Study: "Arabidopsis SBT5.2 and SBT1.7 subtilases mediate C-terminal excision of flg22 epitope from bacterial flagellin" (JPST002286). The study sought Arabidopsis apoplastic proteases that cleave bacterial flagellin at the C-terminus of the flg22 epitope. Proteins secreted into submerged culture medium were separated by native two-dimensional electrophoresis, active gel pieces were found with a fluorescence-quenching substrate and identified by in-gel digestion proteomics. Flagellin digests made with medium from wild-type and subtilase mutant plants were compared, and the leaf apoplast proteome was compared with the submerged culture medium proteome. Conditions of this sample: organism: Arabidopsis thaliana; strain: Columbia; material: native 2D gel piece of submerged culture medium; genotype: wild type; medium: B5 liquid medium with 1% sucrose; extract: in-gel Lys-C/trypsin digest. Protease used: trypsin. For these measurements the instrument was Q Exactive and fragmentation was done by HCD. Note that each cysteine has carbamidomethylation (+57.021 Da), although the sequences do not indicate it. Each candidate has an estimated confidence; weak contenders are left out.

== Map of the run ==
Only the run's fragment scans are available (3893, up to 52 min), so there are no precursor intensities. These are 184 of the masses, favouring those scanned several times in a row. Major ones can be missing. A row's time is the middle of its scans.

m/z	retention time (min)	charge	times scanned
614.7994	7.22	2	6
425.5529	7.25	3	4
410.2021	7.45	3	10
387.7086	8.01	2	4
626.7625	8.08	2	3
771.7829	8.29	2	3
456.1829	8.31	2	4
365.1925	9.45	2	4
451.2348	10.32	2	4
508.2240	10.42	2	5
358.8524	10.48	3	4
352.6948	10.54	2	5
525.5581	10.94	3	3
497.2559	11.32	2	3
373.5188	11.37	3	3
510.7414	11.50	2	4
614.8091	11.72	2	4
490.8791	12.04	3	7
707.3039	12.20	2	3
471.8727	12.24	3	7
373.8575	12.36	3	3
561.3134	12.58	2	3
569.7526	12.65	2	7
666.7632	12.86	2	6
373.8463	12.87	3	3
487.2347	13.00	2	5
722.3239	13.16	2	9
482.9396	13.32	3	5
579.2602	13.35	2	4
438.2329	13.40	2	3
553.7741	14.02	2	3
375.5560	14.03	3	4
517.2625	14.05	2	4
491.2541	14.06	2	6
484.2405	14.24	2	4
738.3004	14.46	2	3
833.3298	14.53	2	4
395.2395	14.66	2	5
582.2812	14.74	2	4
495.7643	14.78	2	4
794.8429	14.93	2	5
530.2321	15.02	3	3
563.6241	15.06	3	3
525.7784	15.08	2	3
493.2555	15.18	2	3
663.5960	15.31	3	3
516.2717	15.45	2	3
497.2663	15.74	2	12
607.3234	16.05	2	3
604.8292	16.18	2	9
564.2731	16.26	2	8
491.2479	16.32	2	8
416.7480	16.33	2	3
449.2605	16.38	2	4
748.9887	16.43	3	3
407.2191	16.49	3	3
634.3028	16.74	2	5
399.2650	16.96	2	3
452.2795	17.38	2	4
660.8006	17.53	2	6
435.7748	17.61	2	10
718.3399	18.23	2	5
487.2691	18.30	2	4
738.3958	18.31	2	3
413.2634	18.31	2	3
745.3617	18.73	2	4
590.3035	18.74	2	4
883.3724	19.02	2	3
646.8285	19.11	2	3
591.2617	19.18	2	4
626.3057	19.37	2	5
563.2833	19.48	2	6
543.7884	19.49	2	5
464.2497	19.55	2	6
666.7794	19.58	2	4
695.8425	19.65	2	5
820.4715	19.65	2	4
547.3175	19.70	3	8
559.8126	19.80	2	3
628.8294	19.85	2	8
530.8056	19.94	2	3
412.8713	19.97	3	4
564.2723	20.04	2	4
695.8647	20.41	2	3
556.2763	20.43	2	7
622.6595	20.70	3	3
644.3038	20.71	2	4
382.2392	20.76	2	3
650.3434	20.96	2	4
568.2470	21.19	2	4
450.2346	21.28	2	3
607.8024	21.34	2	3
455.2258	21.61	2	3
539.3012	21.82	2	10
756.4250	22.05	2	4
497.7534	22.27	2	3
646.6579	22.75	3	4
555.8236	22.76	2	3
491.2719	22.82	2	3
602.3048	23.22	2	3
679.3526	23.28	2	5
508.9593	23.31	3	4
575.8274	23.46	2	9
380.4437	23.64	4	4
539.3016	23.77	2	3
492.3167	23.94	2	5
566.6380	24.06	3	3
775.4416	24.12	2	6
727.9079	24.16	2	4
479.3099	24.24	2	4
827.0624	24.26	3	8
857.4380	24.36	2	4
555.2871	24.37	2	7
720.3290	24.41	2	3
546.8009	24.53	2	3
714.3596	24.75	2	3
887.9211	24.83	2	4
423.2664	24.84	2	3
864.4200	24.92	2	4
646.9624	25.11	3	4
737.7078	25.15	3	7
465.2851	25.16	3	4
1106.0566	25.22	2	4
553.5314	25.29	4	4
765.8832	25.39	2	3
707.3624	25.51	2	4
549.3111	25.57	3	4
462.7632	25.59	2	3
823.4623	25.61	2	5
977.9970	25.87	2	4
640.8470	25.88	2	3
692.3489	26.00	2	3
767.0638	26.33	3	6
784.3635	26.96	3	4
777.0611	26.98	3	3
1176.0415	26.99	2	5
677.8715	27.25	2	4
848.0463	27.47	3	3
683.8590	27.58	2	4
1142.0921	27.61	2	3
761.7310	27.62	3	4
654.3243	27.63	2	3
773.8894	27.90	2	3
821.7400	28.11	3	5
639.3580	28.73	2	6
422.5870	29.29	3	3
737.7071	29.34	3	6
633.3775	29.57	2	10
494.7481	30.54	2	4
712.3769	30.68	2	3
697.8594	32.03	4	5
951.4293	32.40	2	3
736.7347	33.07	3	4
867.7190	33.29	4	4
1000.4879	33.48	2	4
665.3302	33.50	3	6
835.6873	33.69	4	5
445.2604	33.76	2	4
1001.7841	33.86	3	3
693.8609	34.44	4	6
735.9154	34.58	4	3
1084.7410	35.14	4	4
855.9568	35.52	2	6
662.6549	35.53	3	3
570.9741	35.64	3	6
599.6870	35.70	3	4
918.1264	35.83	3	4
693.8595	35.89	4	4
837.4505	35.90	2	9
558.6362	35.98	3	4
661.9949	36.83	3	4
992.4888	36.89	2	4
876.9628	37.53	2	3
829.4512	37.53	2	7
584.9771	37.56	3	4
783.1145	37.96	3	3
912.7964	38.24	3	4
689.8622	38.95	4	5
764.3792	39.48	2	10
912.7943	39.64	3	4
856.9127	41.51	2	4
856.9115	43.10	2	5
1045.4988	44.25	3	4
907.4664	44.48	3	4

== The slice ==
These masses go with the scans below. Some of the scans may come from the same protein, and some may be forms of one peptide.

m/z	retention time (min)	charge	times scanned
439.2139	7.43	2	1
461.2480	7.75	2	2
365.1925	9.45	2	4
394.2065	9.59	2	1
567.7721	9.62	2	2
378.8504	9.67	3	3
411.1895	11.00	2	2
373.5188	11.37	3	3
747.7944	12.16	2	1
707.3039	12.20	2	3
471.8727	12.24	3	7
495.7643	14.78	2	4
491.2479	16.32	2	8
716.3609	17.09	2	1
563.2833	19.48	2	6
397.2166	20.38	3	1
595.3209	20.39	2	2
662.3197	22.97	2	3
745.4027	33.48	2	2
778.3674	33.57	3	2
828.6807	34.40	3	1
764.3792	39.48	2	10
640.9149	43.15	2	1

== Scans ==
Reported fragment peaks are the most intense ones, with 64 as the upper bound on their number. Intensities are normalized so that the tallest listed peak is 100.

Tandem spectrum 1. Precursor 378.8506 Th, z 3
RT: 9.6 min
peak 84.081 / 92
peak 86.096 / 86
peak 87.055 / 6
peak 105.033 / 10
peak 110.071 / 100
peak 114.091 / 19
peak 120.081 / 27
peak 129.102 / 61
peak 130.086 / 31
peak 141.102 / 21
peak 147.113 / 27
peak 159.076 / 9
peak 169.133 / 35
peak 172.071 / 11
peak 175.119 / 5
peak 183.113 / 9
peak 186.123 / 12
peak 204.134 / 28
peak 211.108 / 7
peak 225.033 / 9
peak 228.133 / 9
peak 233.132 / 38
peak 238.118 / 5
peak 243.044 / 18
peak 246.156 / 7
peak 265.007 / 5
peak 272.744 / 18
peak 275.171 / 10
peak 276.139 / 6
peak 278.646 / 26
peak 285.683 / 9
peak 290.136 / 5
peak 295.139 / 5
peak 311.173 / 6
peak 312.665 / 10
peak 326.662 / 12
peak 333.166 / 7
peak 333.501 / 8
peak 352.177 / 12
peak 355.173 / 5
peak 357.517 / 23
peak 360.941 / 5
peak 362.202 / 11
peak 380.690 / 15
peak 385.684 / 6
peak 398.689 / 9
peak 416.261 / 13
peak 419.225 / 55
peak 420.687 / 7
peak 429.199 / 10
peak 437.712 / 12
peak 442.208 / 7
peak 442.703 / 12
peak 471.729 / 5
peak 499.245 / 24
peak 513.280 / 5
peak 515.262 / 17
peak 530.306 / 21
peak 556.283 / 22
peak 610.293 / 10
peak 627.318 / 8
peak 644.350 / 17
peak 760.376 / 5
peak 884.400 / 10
Annotated peaks: 147.113 [y1 +K], 204.134 [y2 +G], 275.171 [y3 +A], 362.202 [y4 +S], 419.225 [y5 +G], 556.283 [y6 +H], 278.646 [y6^2+], 352.177 [y7^2+ +F], 760.376 [y8 +G], 380.690 [y8^2+], 437.712 [y9^2+ +N], 129.102 [y1-H2O], 130.086 [y1-NH3], 186.123 [y2-H2O], 429.199 [y9-NH3^2+], 311.173 [b3-CH4SO], 515.262 [b5-CH4SO], 233.132 [a2], 357.517 [prec-CH4SO^3+], 159.076 [int(SA)], 172.071 [int(NG)], 228.133 [int(IN)], 84.081 [imm K-NH3], 86.096 [imm L/I], 87.055 [imm N], 110.071 [imm H], 120.081 [imm F]
Match: M[+15.9949]INGFHGSAGK (very strong)

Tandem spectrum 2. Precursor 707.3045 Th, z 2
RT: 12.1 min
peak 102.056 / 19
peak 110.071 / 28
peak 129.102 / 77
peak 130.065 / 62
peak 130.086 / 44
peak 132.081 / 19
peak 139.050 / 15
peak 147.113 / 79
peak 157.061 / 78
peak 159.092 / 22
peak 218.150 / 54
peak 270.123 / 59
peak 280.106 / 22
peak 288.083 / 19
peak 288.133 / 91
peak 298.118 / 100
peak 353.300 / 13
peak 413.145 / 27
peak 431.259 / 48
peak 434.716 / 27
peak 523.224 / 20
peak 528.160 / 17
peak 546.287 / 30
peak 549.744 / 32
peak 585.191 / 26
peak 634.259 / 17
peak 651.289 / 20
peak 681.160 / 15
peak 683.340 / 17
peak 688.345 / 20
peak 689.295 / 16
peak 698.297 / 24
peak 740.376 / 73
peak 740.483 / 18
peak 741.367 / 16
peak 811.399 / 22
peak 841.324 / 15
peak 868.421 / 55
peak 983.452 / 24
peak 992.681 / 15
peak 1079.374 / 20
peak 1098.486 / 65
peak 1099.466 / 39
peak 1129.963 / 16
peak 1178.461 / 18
Annotated peaks: 147.113 [y1 +K], 218.150 [y2 +A], 431.259 [y4 +NV], 546.287 [y5 +D], 683.340 [y6 +H], 740.376 [y7 +G], 811.399 [y8 +A], 868.421 [y9 +G], 434.716 [y9^2+], 983.452 [y10 +D], 1098.486 [y11 +D], 549.744 [y11^2+], 634.259 [b12^2+], 129.102 [y1-H2O], 130.086 [y1-NH3], 298.118 [b2-H2O], 413.145 [b3-H2O], 585.191 [b5-H2O], 1079.374 [b10-H2O], 1178.461 [b11-H2O], 102.056 [a1], 288.133 [a2], 698.297 [prec-H2O^2+], 288.083 [int(DDG)], 110.071 [imm H], 159.092 [imm W]
Match: EWDDGAGHDNVAK (very strong)

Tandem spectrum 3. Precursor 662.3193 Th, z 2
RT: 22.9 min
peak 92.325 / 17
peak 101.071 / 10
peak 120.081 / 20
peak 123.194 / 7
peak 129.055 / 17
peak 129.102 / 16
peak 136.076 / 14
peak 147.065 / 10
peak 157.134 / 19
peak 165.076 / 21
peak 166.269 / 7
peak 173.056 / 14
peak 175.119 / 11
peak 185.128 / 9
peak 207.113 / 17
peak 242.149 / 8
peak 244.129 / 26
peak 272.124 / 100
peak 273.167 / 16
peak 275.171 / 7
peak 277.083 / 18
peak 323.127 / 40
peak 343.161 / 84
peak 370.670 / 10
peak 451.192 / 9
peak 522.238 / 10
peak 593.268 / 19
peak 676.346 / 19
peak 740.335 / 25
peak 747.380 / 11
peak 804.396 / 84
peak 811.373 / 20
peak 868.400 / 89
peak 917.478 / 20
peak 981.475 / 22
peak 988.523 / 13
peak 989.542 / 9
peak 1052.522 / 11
Annotated peaks: 175.119 [y1 +R], 451.192 [y3 +M[+15.9949]E], 522.238 [y4 +A], 593.268 [y5 +A], 740.335 [y6 +F], 370.670 [y6^2+], 811.373 [y7 +A], 868.400 [y8 +G], 981.475 [y9 +I], 1052.522 [y10 +A], 173.056 [b2 +DG], 272.124 [b3 +V], 343.161 [b4 +A], 747.380 [y7-CH4SO], 804.396 [y8-CH4SO], 917.478 [y9-CH4SO], 988.523 [y10-CH4SO], 244.129 [a3], 157.134 [int(AI-CO)], 185.128 [int(AI)], 242.149 [int(AIG)], 277.083 [int(M[+15.9949]E)], 120.081 [imm F]
Match: DGVAIGAFAAM[+15.9949]ER (very strong)

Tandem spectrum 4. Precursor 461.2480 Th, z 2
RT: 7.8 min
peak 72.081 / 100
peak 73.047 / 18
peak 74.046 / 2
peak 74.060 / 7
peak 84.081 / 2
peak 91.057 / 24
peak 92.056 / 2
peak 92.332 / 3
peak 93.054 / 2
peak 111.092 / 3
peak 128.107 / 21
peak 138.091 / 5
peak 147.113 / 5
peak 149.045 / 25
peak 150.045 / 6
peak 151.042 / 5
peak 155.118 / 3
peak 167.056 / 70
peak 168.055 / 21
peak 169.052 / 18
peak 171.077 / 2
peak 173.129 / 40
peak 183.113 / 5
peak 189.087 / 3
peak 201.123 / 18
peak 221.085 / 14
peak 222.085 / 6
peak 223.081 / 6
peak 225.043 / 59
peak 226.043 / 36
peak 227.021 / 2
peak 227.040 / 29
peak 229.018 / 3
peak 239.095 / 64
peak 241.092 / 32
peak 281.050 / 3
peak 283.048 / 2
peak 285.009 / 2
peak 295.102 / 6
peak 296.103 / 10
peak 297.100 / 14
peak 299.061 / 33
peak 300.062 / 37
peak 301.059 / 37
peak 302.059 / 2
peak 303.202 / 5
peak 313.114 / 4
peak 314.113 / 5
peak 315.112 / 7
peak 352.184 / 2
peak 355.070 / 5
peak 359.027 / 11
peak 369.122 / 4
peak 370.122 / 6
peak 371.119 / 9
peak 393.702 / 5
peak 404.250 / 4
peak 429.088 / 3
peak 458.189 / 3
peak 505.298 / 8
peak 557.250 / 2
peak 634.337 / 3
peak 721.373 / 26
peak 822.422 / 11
Annotated peaks: 147.113 [y1 +K], 303.202 [y3 +GV], 404.250 [y4 +T], 505.298 [y5 +T], 634.337 [y6 +E], 721.373 [y7 +S], 822.422 [y8 +T], 201.123 [b2 +VT], 352.184 [y7-H2O^2+], 183.113 [b2-H2O], 173.129 [a2], 72.081 [imm V], 74.060 [imm T], 84.081 [imm K-NH3]
Match: VTSETTGVK (very strong)

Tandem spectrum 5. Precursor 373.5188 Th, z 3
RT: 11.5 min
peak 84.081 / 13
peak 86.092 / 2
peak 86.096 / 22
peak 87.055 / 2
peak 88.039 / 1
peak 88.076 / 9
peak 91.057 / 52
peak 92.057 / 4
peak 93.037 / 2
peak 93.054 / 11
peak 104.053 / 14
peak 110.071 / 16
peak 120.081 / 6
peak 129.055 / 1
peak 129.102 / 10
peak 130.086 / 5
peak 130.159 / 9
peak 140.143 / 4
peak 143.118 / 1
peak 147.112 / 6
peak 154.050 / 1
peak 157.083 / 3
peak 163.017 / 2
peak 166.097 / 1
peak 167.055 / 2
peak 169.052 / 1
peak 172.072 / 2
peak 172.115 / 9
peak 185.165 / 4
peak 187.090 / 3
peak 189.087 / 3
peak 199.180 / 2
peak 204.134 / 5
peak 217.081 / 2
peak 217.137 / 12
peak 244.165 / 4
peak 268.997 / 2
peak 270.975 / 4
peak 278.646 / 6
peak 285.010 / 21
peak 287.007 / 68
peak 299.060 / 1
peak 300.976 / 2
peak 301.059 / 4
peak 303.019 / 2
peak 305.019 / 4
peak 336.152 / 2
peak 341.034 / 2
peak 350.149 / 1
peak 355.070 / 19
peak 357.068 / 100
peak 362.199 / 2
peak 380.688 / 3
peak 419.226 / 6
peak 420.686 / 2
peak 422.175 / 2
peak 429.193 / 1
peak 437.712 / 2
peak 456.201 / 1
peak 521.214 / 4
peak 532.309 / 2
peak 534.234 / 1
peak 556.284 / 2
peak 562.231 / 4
Against scan 1, the neutral mass is about 16.00 Da lighter. The peaks in common include scan 1's y1, y2, y4, y5, y6, y6^2+, y8^2+ and y9^2+.
Annotated peaks: 147.112 [y1 +K], 204.134 [y2 +G], 362.199 [y4 +SA], 419.226 [y5 +G], 556.284 [y6 +H], 278.646 [y6^2+], 380.688 [y8^2+ +GF], 437.712 [y9^2+ +N], 129.102 [y1-H2O], 130.086 [y1-NH3], 217.137 [a2], 456.201 [int(NGFH)], 84.081 [imm K-NH3], 86.096 [imm L/I], 87.055 [imm N], 104.053 [imm M], 110.071 [imm H], 120.081 [imm F]
Match: MINGFHGSAGK (very strong)

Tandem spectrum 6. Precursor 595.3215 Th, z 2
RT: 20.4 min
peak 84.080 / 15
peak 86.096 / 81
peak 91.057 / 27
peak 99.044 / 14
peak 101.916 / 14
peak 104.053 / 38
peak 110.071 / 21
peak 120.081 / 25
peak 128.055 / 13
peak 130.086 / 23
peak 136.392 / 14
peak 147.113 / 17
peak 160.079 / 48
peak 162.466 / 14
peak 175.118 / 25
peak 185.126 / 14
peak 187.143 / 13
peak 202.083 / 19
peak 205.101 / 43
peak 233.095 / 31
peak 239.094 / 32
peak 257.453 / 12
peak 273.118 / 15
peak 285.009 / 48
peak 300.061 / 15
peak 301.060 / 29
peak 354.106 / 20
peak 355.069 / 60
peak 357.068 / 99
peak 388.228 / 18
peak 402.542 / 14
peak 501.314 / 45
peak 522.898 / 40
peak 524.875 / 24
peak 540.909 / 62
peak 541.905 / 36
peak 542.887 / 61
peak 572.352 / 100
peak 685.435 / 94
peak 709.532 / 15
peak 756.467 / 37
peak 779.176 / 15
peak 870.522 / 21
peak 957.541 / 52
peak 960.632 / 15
Annotated peaks: 175.118 [y1 +R], 388.228 [y3 +VN], 501.314 [y4 +L], 572.352 [y5 +A], 685.435 [y6 +L], 756.467 [y7 +A], 870.522 [y8 +N], 957.541 [y9 +S], 233.095 [b2 +MT], 205.101 [a2], 273.118 [int(SNA)], 86.096 [imm L/I], 104.053 [imm M]
Match: MTSNALALVNR (very strong)

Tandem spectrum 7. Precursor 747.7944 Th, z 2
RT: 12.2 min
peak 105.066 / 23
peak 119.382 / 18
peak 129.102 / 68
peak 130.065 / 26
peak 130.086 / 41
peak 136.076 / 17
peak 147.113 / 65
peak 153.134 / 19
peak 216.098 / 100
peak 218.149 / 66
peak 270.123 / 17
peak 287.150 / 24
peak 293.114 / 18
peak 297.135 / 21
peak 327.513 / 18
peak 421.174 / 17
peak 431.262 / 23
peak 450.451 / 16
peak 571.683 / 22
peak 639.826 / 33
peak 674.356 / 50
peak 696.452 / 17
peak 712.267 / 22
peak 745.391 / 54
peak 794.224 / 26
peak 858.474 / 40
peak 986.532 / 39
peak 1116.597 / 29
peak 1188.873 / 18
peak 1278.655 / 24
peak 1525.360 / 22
Annotated peaks: 147.113 [y1 +K], 129.102 [y1-H2O], 130.086 [y1-NH3], 136.076 [imm Y]
Match: KM[+15.9949]DWSCGGYSCK (weak)
Likely interfering peptide: SQYEQLAEQNRK (2+), giving 216.098 [b2], 674.356 [y5], 745.391 [y6], 858.474 [y7], 986.532 [y8]

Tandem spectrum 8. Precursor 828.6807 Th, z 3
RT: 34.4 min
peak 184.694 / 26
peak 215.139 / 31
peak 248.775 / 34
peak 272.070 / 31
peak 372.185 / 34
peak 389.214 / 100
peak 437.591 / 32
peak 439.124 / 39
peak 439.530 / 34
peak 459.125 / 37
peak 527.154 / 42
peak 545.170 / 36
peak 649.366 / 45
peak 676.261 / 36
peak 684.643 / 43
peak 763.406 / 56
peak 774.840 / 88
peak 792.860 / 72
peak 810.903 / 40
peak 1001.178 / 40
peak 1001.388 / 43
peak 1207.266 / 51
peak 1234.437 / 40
Annotated peaks: 389.214 [y3 +NQK], 649.366 [y5 +FL], 763.406 [y6 +N], 372.185 [y3-NH3], 272.070 [b2-NH3], 545.170 [b5-NH3]
Match: QCEGSLCYDFSNMENFLNQK (weak)

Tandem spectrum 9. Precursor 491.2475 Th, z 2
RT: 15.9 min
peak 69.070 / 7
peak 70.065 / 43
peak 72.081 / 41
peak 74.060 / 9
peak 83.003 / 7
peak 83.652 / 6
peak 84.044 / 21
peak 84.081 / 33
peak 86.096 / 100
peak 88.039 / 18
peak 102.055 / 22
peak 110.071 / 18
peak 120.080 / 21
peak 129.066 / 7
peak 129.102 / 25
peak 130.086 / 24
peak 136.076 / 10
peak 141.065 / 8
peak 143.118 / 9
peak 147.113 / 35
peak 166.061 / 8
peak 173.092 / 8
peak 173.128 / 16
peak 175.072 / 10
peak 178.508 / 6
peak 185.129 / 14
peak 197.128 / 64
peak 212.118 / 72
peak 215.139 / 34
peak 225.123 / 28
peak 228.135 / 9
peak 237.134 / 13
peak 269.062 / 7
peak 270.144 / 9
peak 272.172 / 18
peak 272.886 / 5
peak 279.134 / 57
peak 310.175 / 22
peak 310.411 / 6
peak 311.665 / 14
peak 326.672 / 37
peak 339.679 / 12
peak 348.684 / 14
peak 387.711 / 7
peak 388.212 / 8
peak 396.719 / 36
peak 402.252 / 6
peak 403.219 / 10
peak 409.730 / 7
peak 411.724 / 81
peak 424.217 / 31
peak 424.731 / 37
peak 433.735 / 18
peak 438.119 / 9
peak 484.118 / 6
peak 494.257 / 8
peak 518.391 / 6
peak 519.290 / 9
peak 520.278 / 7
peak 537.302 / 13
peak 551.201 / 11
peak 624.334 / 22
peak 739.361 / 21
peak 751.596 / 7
Annotated peaks: 147.113 [y1 +K], 310.175 [y2 +Y], 424.217 [y3 +N], 537.302 [y4 +I], 624.334 [y5 +S], 739.361 [y6 +D], 129.102 [y1-H2O], 130.086 [y1-NH3], 519.290 [y4-H2O], 520.278 [y4-NH3], 225.123 [b2-H2O], 102.055 [a1], 215.139 [a2], 84.044 [imm E-H2O], 84.081 [imm K-NH3], 86.096 [imm L/I], 88.039 [imm D], 136.076 [imm Y]
Match: ELDSINYK (very strong)

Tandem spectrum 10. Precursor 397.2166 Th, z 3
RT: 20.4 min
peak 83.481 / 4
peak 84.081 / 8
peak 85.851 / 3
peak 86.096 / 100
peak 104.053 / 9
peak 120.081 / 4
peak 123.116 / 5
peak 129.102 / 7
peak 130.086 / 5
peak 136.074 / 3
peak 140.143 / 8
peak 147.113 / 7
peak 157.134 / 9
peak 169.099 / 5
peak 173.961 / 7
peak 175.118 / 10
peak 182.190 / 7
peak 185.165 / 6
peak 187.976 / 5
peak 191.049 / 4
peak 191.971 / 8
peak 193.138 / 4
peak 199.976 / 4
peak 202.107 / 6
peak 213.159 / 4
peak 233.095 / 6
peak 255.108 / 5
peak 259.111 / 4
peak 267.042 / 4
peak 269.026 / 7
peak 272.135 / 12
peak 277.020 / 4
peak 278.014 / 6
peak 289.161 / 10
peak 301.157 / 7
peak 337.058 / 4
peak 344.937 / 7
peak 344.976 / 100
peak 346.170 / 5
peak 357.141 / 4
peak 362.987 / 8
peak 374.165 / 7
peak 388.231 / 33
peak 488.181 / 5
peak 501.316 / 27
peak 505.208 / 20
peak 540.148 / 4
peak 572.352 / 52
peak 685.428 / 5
Same neutral mass as scan 6, in a different charge state and at about the same time. The peaks in common include scan 6's b2, y1, y3, y4, y5 and y6.
Annotated peaks: 175.118 [y1 +R], 289.161 [y2 +N], 388.231 [y3 +V], 501.316 [y4 +L], 572.352 [y5 +A], 685.428 [y6 +L], 233.095 [b2 +MT], 505.208 [b5 +SNA], 272.135 [y2-NH3], 488.181 [b5-NH3], 185.165 [int(LV-CO)], 213.159 [int(LV)], 374.165 [int(TSNA)], 86.096 [imm L/I], 104.053 [imm M]
Match: MTSNALALVNR (very strong)

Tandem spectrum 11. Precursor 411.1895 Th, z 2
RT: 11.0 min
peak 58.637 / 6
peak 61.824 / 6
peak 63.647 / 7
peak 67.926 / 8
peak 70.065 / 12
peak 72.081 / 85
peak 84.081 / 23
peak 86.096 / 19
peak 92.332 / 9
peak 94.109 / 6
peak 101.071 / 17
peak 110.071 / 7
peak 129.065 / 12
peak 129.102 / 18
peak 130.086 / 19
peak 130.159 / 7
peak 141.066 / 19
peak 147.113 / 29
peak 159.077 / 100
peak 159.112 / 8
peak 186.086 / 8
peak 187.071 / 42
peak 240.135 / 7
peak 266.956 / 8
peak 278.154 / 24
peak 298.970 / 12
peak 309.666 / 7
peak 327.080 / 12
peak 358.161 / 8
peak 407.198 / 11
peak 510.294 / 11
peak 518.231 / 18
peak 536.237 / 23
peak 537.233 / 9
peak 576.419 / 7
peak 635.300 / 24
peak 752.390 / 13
Annotated peaks: 147.113 [y1 +K], 278.154 [y2 +M], 407.198 [y3 +E], 536.237 [y4 +E], 635.300 [y5 +V], 187.071 [b2 +DA], 129.102 [y1-H2O], 130.086 [y1-NH3], 518.231 [y4-H2O], 159.077 [a2], 358.161 [int(VEE)], 72.081 [imm V], 84.081 [imm K-NH3]
Match: DAVEEMK (very strong)

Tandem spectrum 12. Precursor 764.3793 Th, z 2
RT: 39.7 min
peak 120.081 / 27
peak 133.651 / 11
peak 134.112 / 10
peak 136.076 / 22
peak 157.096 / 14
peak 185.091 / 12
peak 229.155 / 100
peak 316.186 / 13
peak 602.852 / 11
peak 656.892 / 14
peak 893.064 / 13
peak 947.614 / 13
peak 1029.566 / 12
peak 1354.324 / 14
Annotated peaks: 229.155 [y2 +PI], 316.186 [y3 +S], 157.096 [int(GV)], 185.091 [int(SP)], 120.081 [imm F], 136.076 [imm Y]
Match: NGGAFDAIGVYFSPI (weak)

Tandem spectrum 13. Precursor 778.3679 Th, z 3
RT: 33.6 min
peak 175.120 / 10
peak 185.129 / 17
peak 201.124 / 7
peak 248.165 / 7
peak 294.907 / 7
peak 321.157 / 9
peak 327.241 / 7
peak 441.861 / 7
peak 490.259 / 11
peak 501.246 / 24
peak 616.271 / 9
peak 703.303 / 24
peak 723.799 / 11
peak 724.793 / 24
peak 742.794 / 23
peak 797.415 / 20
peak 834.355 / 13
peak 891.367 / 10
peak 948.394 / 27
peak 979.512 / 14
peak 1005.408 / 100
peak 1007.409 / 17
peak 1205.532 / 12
Annotated peaks: 175.120 [y1 +R], 501.246 [y3 +YY], 616.271 [y4 +D], 703.303 [y5 +S], 834.355 [y6 +M], 891.367 [y7 +G], 948.394 [y8 +G], 1005.408 [y9 +G], 1205.532 [y11 +SL], 185.129 [b2 +AI], 797.415 [b8], 321.157 [y2-NH3], 979.512 [b10-H2O], 201.124 [int(LS)]
Match: AIADNVNVLSMSLGGGMSDYYR (very strong)

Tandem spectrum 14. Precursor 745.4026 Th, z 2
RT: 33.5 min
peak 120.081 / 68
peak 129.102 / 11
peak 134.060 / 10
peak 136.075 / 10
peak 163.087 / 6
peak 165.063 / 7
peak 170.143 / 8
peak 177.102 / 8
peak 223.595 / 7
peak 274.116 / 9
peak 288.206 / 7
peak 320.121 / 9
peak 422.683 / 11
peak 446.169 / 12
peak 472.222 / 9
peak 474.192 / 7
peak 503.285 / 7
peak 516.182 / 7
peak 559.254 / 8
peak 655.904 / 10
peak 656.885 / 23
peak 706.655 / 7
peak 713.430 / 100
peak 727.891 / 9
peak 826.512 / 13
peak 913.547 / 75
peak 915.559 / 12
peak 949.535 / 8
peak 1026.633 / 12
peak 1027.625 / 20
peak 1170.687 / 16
Annotated peaks: 288.206 [y2 +LR], 503.285 [y4 +TN], 713.430 [y6 +PL], 826.512 [y7 +L], 913.547 [y8 +S], 1026.633 [y9 +I], 1170.687 [y11 +GS], 320.121 [b3 +DGF], 446.169 [b5-H2O], 559.254 [b6-H2O], 120.081 [imm F]
Match: DGFGSISLPLTNLR (very strong)

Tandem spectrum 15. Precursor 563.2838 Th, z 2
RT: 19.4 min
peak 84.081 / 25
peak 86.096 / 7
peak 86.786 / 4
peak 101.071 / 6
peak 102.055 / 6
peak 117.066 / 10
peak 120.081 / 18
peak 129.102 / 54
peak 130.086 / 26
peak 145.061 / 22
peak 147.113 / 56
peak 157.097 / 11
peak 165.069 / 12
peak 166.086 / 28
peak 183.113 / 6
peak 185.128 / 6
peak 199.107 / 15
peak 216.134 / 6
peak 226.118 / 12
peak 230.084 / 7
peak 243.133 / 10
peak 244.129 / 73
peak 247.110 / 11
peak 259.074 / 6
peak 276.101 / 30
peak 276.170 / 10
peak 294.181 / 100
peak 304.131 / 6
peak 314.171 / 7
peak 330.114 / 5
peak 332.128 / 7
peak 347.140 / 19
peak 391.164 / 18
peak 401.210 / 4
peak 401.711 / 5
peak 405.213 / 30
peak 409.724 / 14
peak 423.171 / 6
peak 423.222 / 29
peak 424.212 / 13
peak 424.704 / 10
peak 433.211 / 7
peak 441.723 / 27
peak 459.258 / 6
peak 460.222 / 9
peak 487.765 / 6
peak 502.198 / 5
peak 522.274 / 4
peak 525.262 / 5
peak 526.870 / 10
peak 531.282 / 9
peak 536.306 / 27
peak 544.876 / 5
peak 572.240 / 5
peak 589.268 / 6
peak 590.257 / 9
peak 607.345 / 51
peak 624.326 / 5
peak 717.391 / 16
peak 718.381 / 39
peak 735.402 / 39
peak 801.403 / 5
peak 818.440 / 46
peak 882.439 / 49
Annotated peaks: 147.113 [y1 +K], 294.181 [y2 +F], 423.222 [y3 +E], 536.306 [y4 +L], 607.345 [y5 +A], 735.402 [y6 +Q], 882.439 [y7 +M[+15.9949]], 441.723 [y7^2+], 145.061 [b2 +SG], 244.129 [b3 +V], 391.164 [b4 +M[+15.9949]], 590.257 [b6 +QA], 129.102 [y1-H2O], 130.086 [y1-NH3], 276.170 [y2-H2O], 405.213 [y3-H2O], 717.391 [y6-H2O], 718.381 [y6-NH3], 818.440 [y7-CH4SO], 409.724 [y7-CH4SO^2+], 433.211 [y7-NH3^2+], 226.118 [b3-H2O], 502.198 [b5-NH3], 117.066 [a2], 216.134 [a3], 531.282 [prec-CH4SO^2+], 157.097 [int(GV)], 185.128 [int(AL)], 243.133 [int(LE)], 247.110 [int(VM[+15.9949])], 276.101 [int(M[+15.9949]Q)], 304.131 [int(GVM[+15.9949])], 314.171 [int(ALE)], 347.140 [int(M[+15.9949]QA)], 460.222 [int(M[+15.9949]QAL)], 84.081 [imm K-NH3], 86.096 [imm L/I], 101.071 [imm Q], 102.055 [imm E], 120.081 [imm F]
Match: SGVM[+15.9949]QALEFK (very strong)

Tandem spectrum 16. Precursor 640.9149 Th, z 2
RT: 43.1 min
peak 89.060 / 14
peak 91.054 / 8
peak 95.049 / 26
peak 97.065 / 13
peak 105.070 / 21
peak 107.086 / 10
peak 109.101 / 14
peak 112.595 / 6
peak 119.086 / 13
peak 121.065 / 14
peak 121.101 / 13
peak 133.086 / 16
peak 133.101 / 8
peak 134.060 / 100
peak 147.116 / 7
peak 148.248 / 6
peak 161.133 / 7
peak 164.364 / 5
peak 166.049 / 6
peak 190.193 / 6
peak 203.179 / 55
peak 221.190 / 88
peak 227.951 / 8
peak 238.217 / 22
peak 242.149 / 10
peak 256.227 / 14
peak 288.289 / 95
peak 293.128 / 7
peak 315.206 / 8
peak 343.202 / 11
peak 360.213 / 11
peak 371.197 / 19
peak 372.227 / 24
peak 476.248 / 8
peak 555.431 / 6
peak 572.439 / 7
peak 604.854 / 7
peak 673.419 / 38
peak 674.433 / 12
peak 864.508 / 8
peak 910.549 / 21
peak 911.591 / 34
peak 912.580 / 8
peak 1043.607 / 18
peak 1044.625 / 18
Annotated peaks: none made
Match: unknown

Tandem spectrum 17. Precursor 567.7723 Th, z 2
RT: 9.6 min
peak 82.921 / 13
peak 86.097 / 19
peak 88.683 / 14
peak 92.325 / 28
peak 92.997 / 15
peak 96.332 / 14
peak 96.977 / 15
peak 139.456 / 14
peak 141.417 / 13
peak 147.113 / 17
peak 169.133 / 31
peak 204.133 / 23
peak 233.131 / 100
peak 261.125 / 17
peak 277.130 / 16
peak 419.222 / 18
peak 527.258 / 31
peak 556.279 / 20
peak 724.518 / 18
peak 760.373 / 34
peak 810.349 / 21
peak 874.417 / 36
The same neutral mass as scan 1, at another charge and at about the same time. Shared peaks include scan 1's y1, y2, y5, y6 and y8.
Annotated peaks: 147.113 [y1 +K], 204.133 [y2 +G], 419.222 [y5 +GSA], 556.279 [y6 +H], 760.373 [y8 +GF], 874.417 [y9 +N], 261.125 [b2 +M[+15.9949]I], 233.131 [a2], 86.097 [imm L/I]
Match: M[+15.9949]INGFHGSAGK (very strong)

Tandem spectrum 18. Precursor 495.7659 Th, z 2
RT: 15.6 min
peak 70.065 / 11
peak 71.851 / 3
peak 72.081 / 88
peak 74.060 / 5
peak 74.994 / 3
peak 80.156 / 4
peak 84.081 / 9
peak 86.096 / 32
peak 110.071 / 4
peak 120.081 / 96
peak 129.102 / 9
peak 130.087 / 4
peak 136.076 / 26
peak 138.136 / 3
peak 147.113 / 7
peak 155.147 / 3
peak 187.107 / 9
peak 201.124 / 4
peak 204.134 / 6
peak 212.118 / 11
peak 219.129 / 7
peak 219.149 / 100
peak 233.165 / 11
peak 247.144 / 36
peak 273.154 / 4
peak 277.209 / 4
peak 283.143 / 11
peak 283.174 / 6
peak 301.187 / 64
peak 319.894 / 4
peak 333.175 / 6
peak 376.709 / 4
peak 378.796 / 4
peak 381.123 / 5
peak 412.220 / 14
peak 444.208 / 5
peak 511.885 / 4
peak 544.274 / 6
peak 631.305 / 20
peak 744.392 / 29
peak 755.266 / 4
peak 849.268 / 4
Annotated peaks: 147.113 [y1 +K], 204.134 [y2 +G], 301.187 [y3 +P], 544.274 [y5 +DQ], 631.305 [y6 +S], 744.392 [y7 +L], 247.144 [b2 +VF], 129.102 [y1-H2O], 130.087 [y1-NH3], 187.107 [y2-NH3], 283.174 [y3-H2O], 412.220 [y4-NH3], 219.149 [a2], 201.124 [int(LS)], 444.208 [int(LSDQ)], 70.065 [imm P], 72.081 [imm V], 84.081 [imm K-NH3], 86.096 [imm L/I], 120.081 [imm F]
Match: VFLSDQPGK (very strong)

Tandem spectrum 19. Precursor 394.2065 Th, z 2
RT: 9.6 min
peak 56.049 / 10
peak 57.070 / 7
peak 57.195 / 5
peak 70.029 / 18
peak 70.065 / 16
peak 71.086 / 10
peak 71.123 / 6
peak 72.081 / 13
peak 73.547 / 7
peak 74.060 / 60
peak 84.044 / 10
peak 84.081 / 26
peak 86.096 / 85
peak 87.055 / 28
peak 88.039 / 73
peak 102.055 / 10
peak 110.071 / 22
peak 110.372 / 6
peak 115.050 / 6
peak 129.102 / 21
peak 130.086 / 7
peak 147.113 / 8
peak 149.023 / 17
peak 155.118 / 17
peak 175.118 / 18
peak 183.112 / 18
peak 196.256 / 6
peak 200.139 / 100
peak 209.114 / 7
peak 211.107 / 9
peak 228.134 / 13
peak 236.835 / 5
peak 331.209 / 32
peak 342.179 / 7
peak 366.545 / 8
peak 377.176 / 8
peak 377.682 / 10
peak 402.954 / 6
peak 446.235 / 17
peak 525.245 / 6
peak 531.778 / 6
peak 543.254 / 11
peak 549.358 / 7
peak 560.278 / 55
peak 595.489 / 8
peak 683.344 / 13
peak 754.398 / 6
Annotated peaks: 175.118 [y1 +R], 331.209 [y3 +GV], 446.235 [y4 +D], 560.278 [y5 +N], 228.134 [b2 +NL], 342.179 [b3 +N], 543.254 [y5-NH3], 211.107 [b2-NH3], 87.055 [a1], 200.139 [a2], 72.081 [imm V], 86.096 [imm L/I], 88.039 [imm D]
Match: NLNDGVR (moderate)

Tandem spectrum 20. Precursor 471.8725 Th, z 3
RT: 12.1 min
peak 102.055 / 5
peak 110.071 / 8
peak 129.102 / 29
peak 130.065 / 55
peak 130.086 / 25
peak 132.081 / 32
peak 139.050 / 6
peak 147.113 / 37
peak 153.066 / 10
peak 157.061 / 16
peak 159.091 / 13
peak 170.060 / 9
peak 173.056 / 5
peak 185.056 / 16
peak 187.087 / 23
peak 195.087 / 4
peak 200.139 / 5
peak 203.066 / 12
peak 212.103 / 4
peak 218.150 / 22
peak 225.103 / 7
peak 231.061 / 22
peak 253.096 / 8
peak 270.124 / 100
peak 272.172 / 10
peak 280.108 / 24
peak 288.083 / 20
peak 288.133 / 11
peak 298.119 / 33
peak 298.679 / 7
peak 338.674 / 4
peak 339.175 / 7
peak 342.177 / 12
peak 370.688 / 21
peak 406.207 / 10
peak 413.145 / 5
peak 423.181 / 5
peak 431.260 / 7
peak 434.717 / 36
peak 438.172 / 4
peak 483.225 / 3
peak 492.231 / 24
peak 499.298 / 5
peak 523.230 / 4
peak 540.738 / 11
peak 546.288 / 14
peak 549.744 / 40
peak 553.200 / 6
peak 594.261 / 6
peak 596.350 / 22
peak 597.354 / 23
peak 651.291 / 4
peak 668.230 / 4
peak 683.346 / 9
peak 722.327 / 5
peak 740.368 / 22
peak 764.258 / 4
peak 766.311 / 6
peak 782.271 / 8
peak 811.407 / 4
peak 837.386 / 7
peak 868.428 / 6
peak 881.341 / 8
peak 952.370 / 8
The same neutral mass as scan 2, in a different charge state and at about the same time. Recurring here: scan 2's y4, y5, y6, y7, y8, y9, y9^2+ and y11^2+.
Annotated peaks: 147.113 [y1 +K], 218.150 [y2 +A], 431.260 [y4 +NV], 546.288 [y5 +D], 683.346 [y6 +H], 342.177 [y6^2+], 740.368 [y7 +G], 370.688 [y7^2+], 811.407 [y8 +A], 406.207 [y8^2+], 868.428 [y9 +G], 434.717 [y9^2+], 492.231 [y10^2+ +D], 549.744 [y11^2+ +D], 129.102 [y1-H2O], 130.086 [y1-NH3], 200.139 [y2-H2O], 483.225 [y10-H2O^2+], 540.738 [y11-H2O^2+], 298.119 [b2-H2O], 413.145 [b3-H2O], 102.055 [a1], 288.133 [a2], 173.056 [int(DG)], 195.087 [int(GH)], 203.066 [int(DD-CO)], 231.061 [int(DD)], 288.083 [int(DDG)], 110.071 [imm H], 159.091 [imm W]
Match: EWDDGAGHDNVAK (very strong)

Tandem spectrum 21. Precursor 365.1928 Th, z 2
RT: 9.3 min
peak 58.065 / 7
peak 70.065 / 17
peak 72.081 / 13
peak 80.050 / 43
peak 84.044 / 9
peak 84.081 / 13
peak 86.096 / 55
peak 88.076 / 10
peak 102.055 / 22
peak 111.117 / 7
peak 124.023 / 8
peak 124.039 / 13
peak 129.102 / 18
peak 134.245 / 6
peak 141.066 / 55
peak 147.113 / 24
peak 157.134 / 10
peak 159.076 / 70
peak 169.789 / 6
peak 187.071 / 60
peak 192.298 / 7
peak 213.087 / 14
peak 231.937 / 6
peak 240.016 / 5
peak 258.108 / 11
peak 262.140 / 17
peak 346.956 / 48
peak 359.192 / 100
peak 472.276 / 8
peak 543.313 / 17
Annotated peaks: 147.113 [y1 +K], 262.140 [y2 +D], 359.192 [y3 +P], 472.276 [y4 +L], 543.313 [y5 +A], 187.071 [b2 +GE], 258.108 [b3 +A], 129.102 [y1-H2O], 159.076 [a2], 213.087 [int(PD)], 70.065 [imm P], 84.044 [imm E-H2O], 84.081 [imm K-NH3], 86.096 [imm L/I], 102.055 [imm E]
Match: GEALPDK (very strong)

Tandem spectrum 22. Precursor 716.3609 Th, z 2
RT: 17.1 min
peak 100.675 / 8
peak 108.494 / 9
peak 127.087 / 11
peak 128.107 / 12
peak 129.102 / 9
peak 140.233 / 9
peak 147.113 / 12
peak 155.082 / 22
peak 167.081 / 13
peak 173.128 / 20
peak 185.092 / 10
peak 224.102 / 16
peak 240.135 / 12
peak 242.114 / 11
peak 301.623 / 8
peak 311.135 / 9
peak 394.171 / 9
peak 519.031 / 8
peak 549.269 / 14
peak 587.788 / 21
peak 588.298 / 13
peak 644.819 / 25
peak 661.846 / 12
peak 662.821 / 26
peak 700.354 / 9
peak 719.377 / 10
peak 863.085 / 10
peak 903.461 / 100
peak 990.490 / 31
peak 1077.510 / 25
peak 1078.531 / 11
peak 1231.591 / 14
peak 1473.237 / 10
Annotated peaks: 147.113 [y1 +K], 549.269 [y4 +CIE], 719.377 [y6 +GI], 903.461 [y8 +PS], 990.490 [y9 +S], 1077.510 [y10 +S], 587.788 [y11^2+ +P], 1231.591 [y12 +G], 129.102 [y1-H2O], 240.135 [b3-H2O], 173.128 [a2], 127.087 [int(GP-CO)], 155.082 [int(GP)], 167.081 [int(PS-H2O)], 185.092 [int(PS)], 224.102 [int(GPS-H2O)], 242.114 [int(GPS)]
Match: VTGPSSPSGICIEK (very strong)

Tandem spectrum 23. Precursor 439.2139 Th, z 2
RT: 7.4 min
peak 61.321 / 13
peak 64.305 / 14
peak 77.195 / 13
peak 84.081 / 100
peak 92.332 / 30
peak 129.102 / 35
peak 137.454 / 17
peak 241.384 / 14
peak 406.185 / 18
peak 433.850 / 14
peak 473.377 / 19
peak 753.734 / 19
Annotated peaks: 406.185 [y3 +CAR], 84.081 [imm K-NH3]
Match: KDDICAR (weak)

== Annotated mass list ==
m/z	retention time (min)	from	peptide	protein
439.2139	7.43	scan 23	KDDICAR (uncertain)	hypothetical protein (A0A654EDD7), if the peptide is right
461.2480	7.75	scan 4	VTSETTGVK	SBT1.7
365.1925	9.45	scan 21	GEALPDK	SBT1.7
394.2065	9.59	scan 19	NLNDGVR (uncertain)	PAP2, if the peptide is right
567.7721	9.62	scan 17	M[+15.9949]INGFHGSAGK	JAL9
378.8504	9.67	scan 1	M[+15.9949]INGFHGSAGK	JAL9
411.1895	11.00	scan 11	DAVEEMK	hypothetical protein (A0A654EDD7)
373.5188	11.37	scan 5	MINGFHGSAGK	JAL9
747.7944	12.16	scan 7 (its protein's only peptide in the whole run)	KM[+15.9949]DWSCGGYSCK (uncertain)	Phorbol-ester/DAG-type domain-containing protein (A0A5S9WQS5), if the peptide is right (rests on one peptide)
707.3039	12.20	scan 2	EWDDGAGHDNVAK	JAL9
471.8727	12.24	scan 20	EWDDGAGHDNVAK	JAL9
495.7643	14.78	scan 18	VFLSDQPGK	hypothetical protein (A0A7G2FCC5)
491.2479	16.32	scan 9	ELDSINYK	PMEI10
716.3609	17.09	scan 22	VTGPSSPSGICIEK	hypothetical protein (A0A7G2FCC5)
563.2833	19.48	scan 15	SGVM[+15.9949]QALEFK	JAL9
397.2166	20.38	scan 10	MTSNALALVNR	hypothetical protein (A0A654EDD7)
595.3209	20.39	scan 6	MTSNALALVNR	hypothetical protein (A0A654EDD7)
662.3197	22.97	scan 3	DGVAIGAFAAM[+15.9949]ER	SBT1.7
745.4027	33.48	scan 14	DGFGSISLPLTNLR	PAP2
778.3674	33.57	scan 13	AIADNVNVLSMSLGGGMSDYYR	SBT1.7
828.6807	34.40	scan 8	QCEGSLCYDFSNMENFLNQK (uncertain)	SCPL48, if the peptide is right
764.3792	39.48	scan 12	NGGAFDAIGVYFSPI (uncertain)	JAL9, if the peptide is right
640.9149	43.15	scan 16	no label	-

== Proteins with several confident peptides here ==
- Scans 1, 2, 5, 15, 17 and 20: 3 peptides of Jacalin-related lectin 9 (JAL9, F4IB95, Arabidopsis thaliana). These scans cover residues 36-48, 108-117 and 144-154 of its 314 residues. Scan 12 may belong here too.
- Scans 3, 4, 13 and 21: 4 peptides of Subtilisin-like protease SBT1.7 (SBT1.7, O65351, Arabidopsis thaliana). These scans cover residues 270-304, 361-367 and 692-700 of its 757 residues.
- Scans 6, 10 and 11: 2 peptides of hypothetical protein (At1g23205, A0A654EDD7, Arabidopsis thaliana). These scans cover residues 117-123 and 188-198 of its 205 residues. Scan 23 may belong here too.
- Scans 18 and 22: 2 peptides of hypothetical protein (AT9943_LOCUS20880, A0A7G2FCC5, Arabidopsis thaliana). These scans cover residues 193-206 and 225-233 of its 705 residues.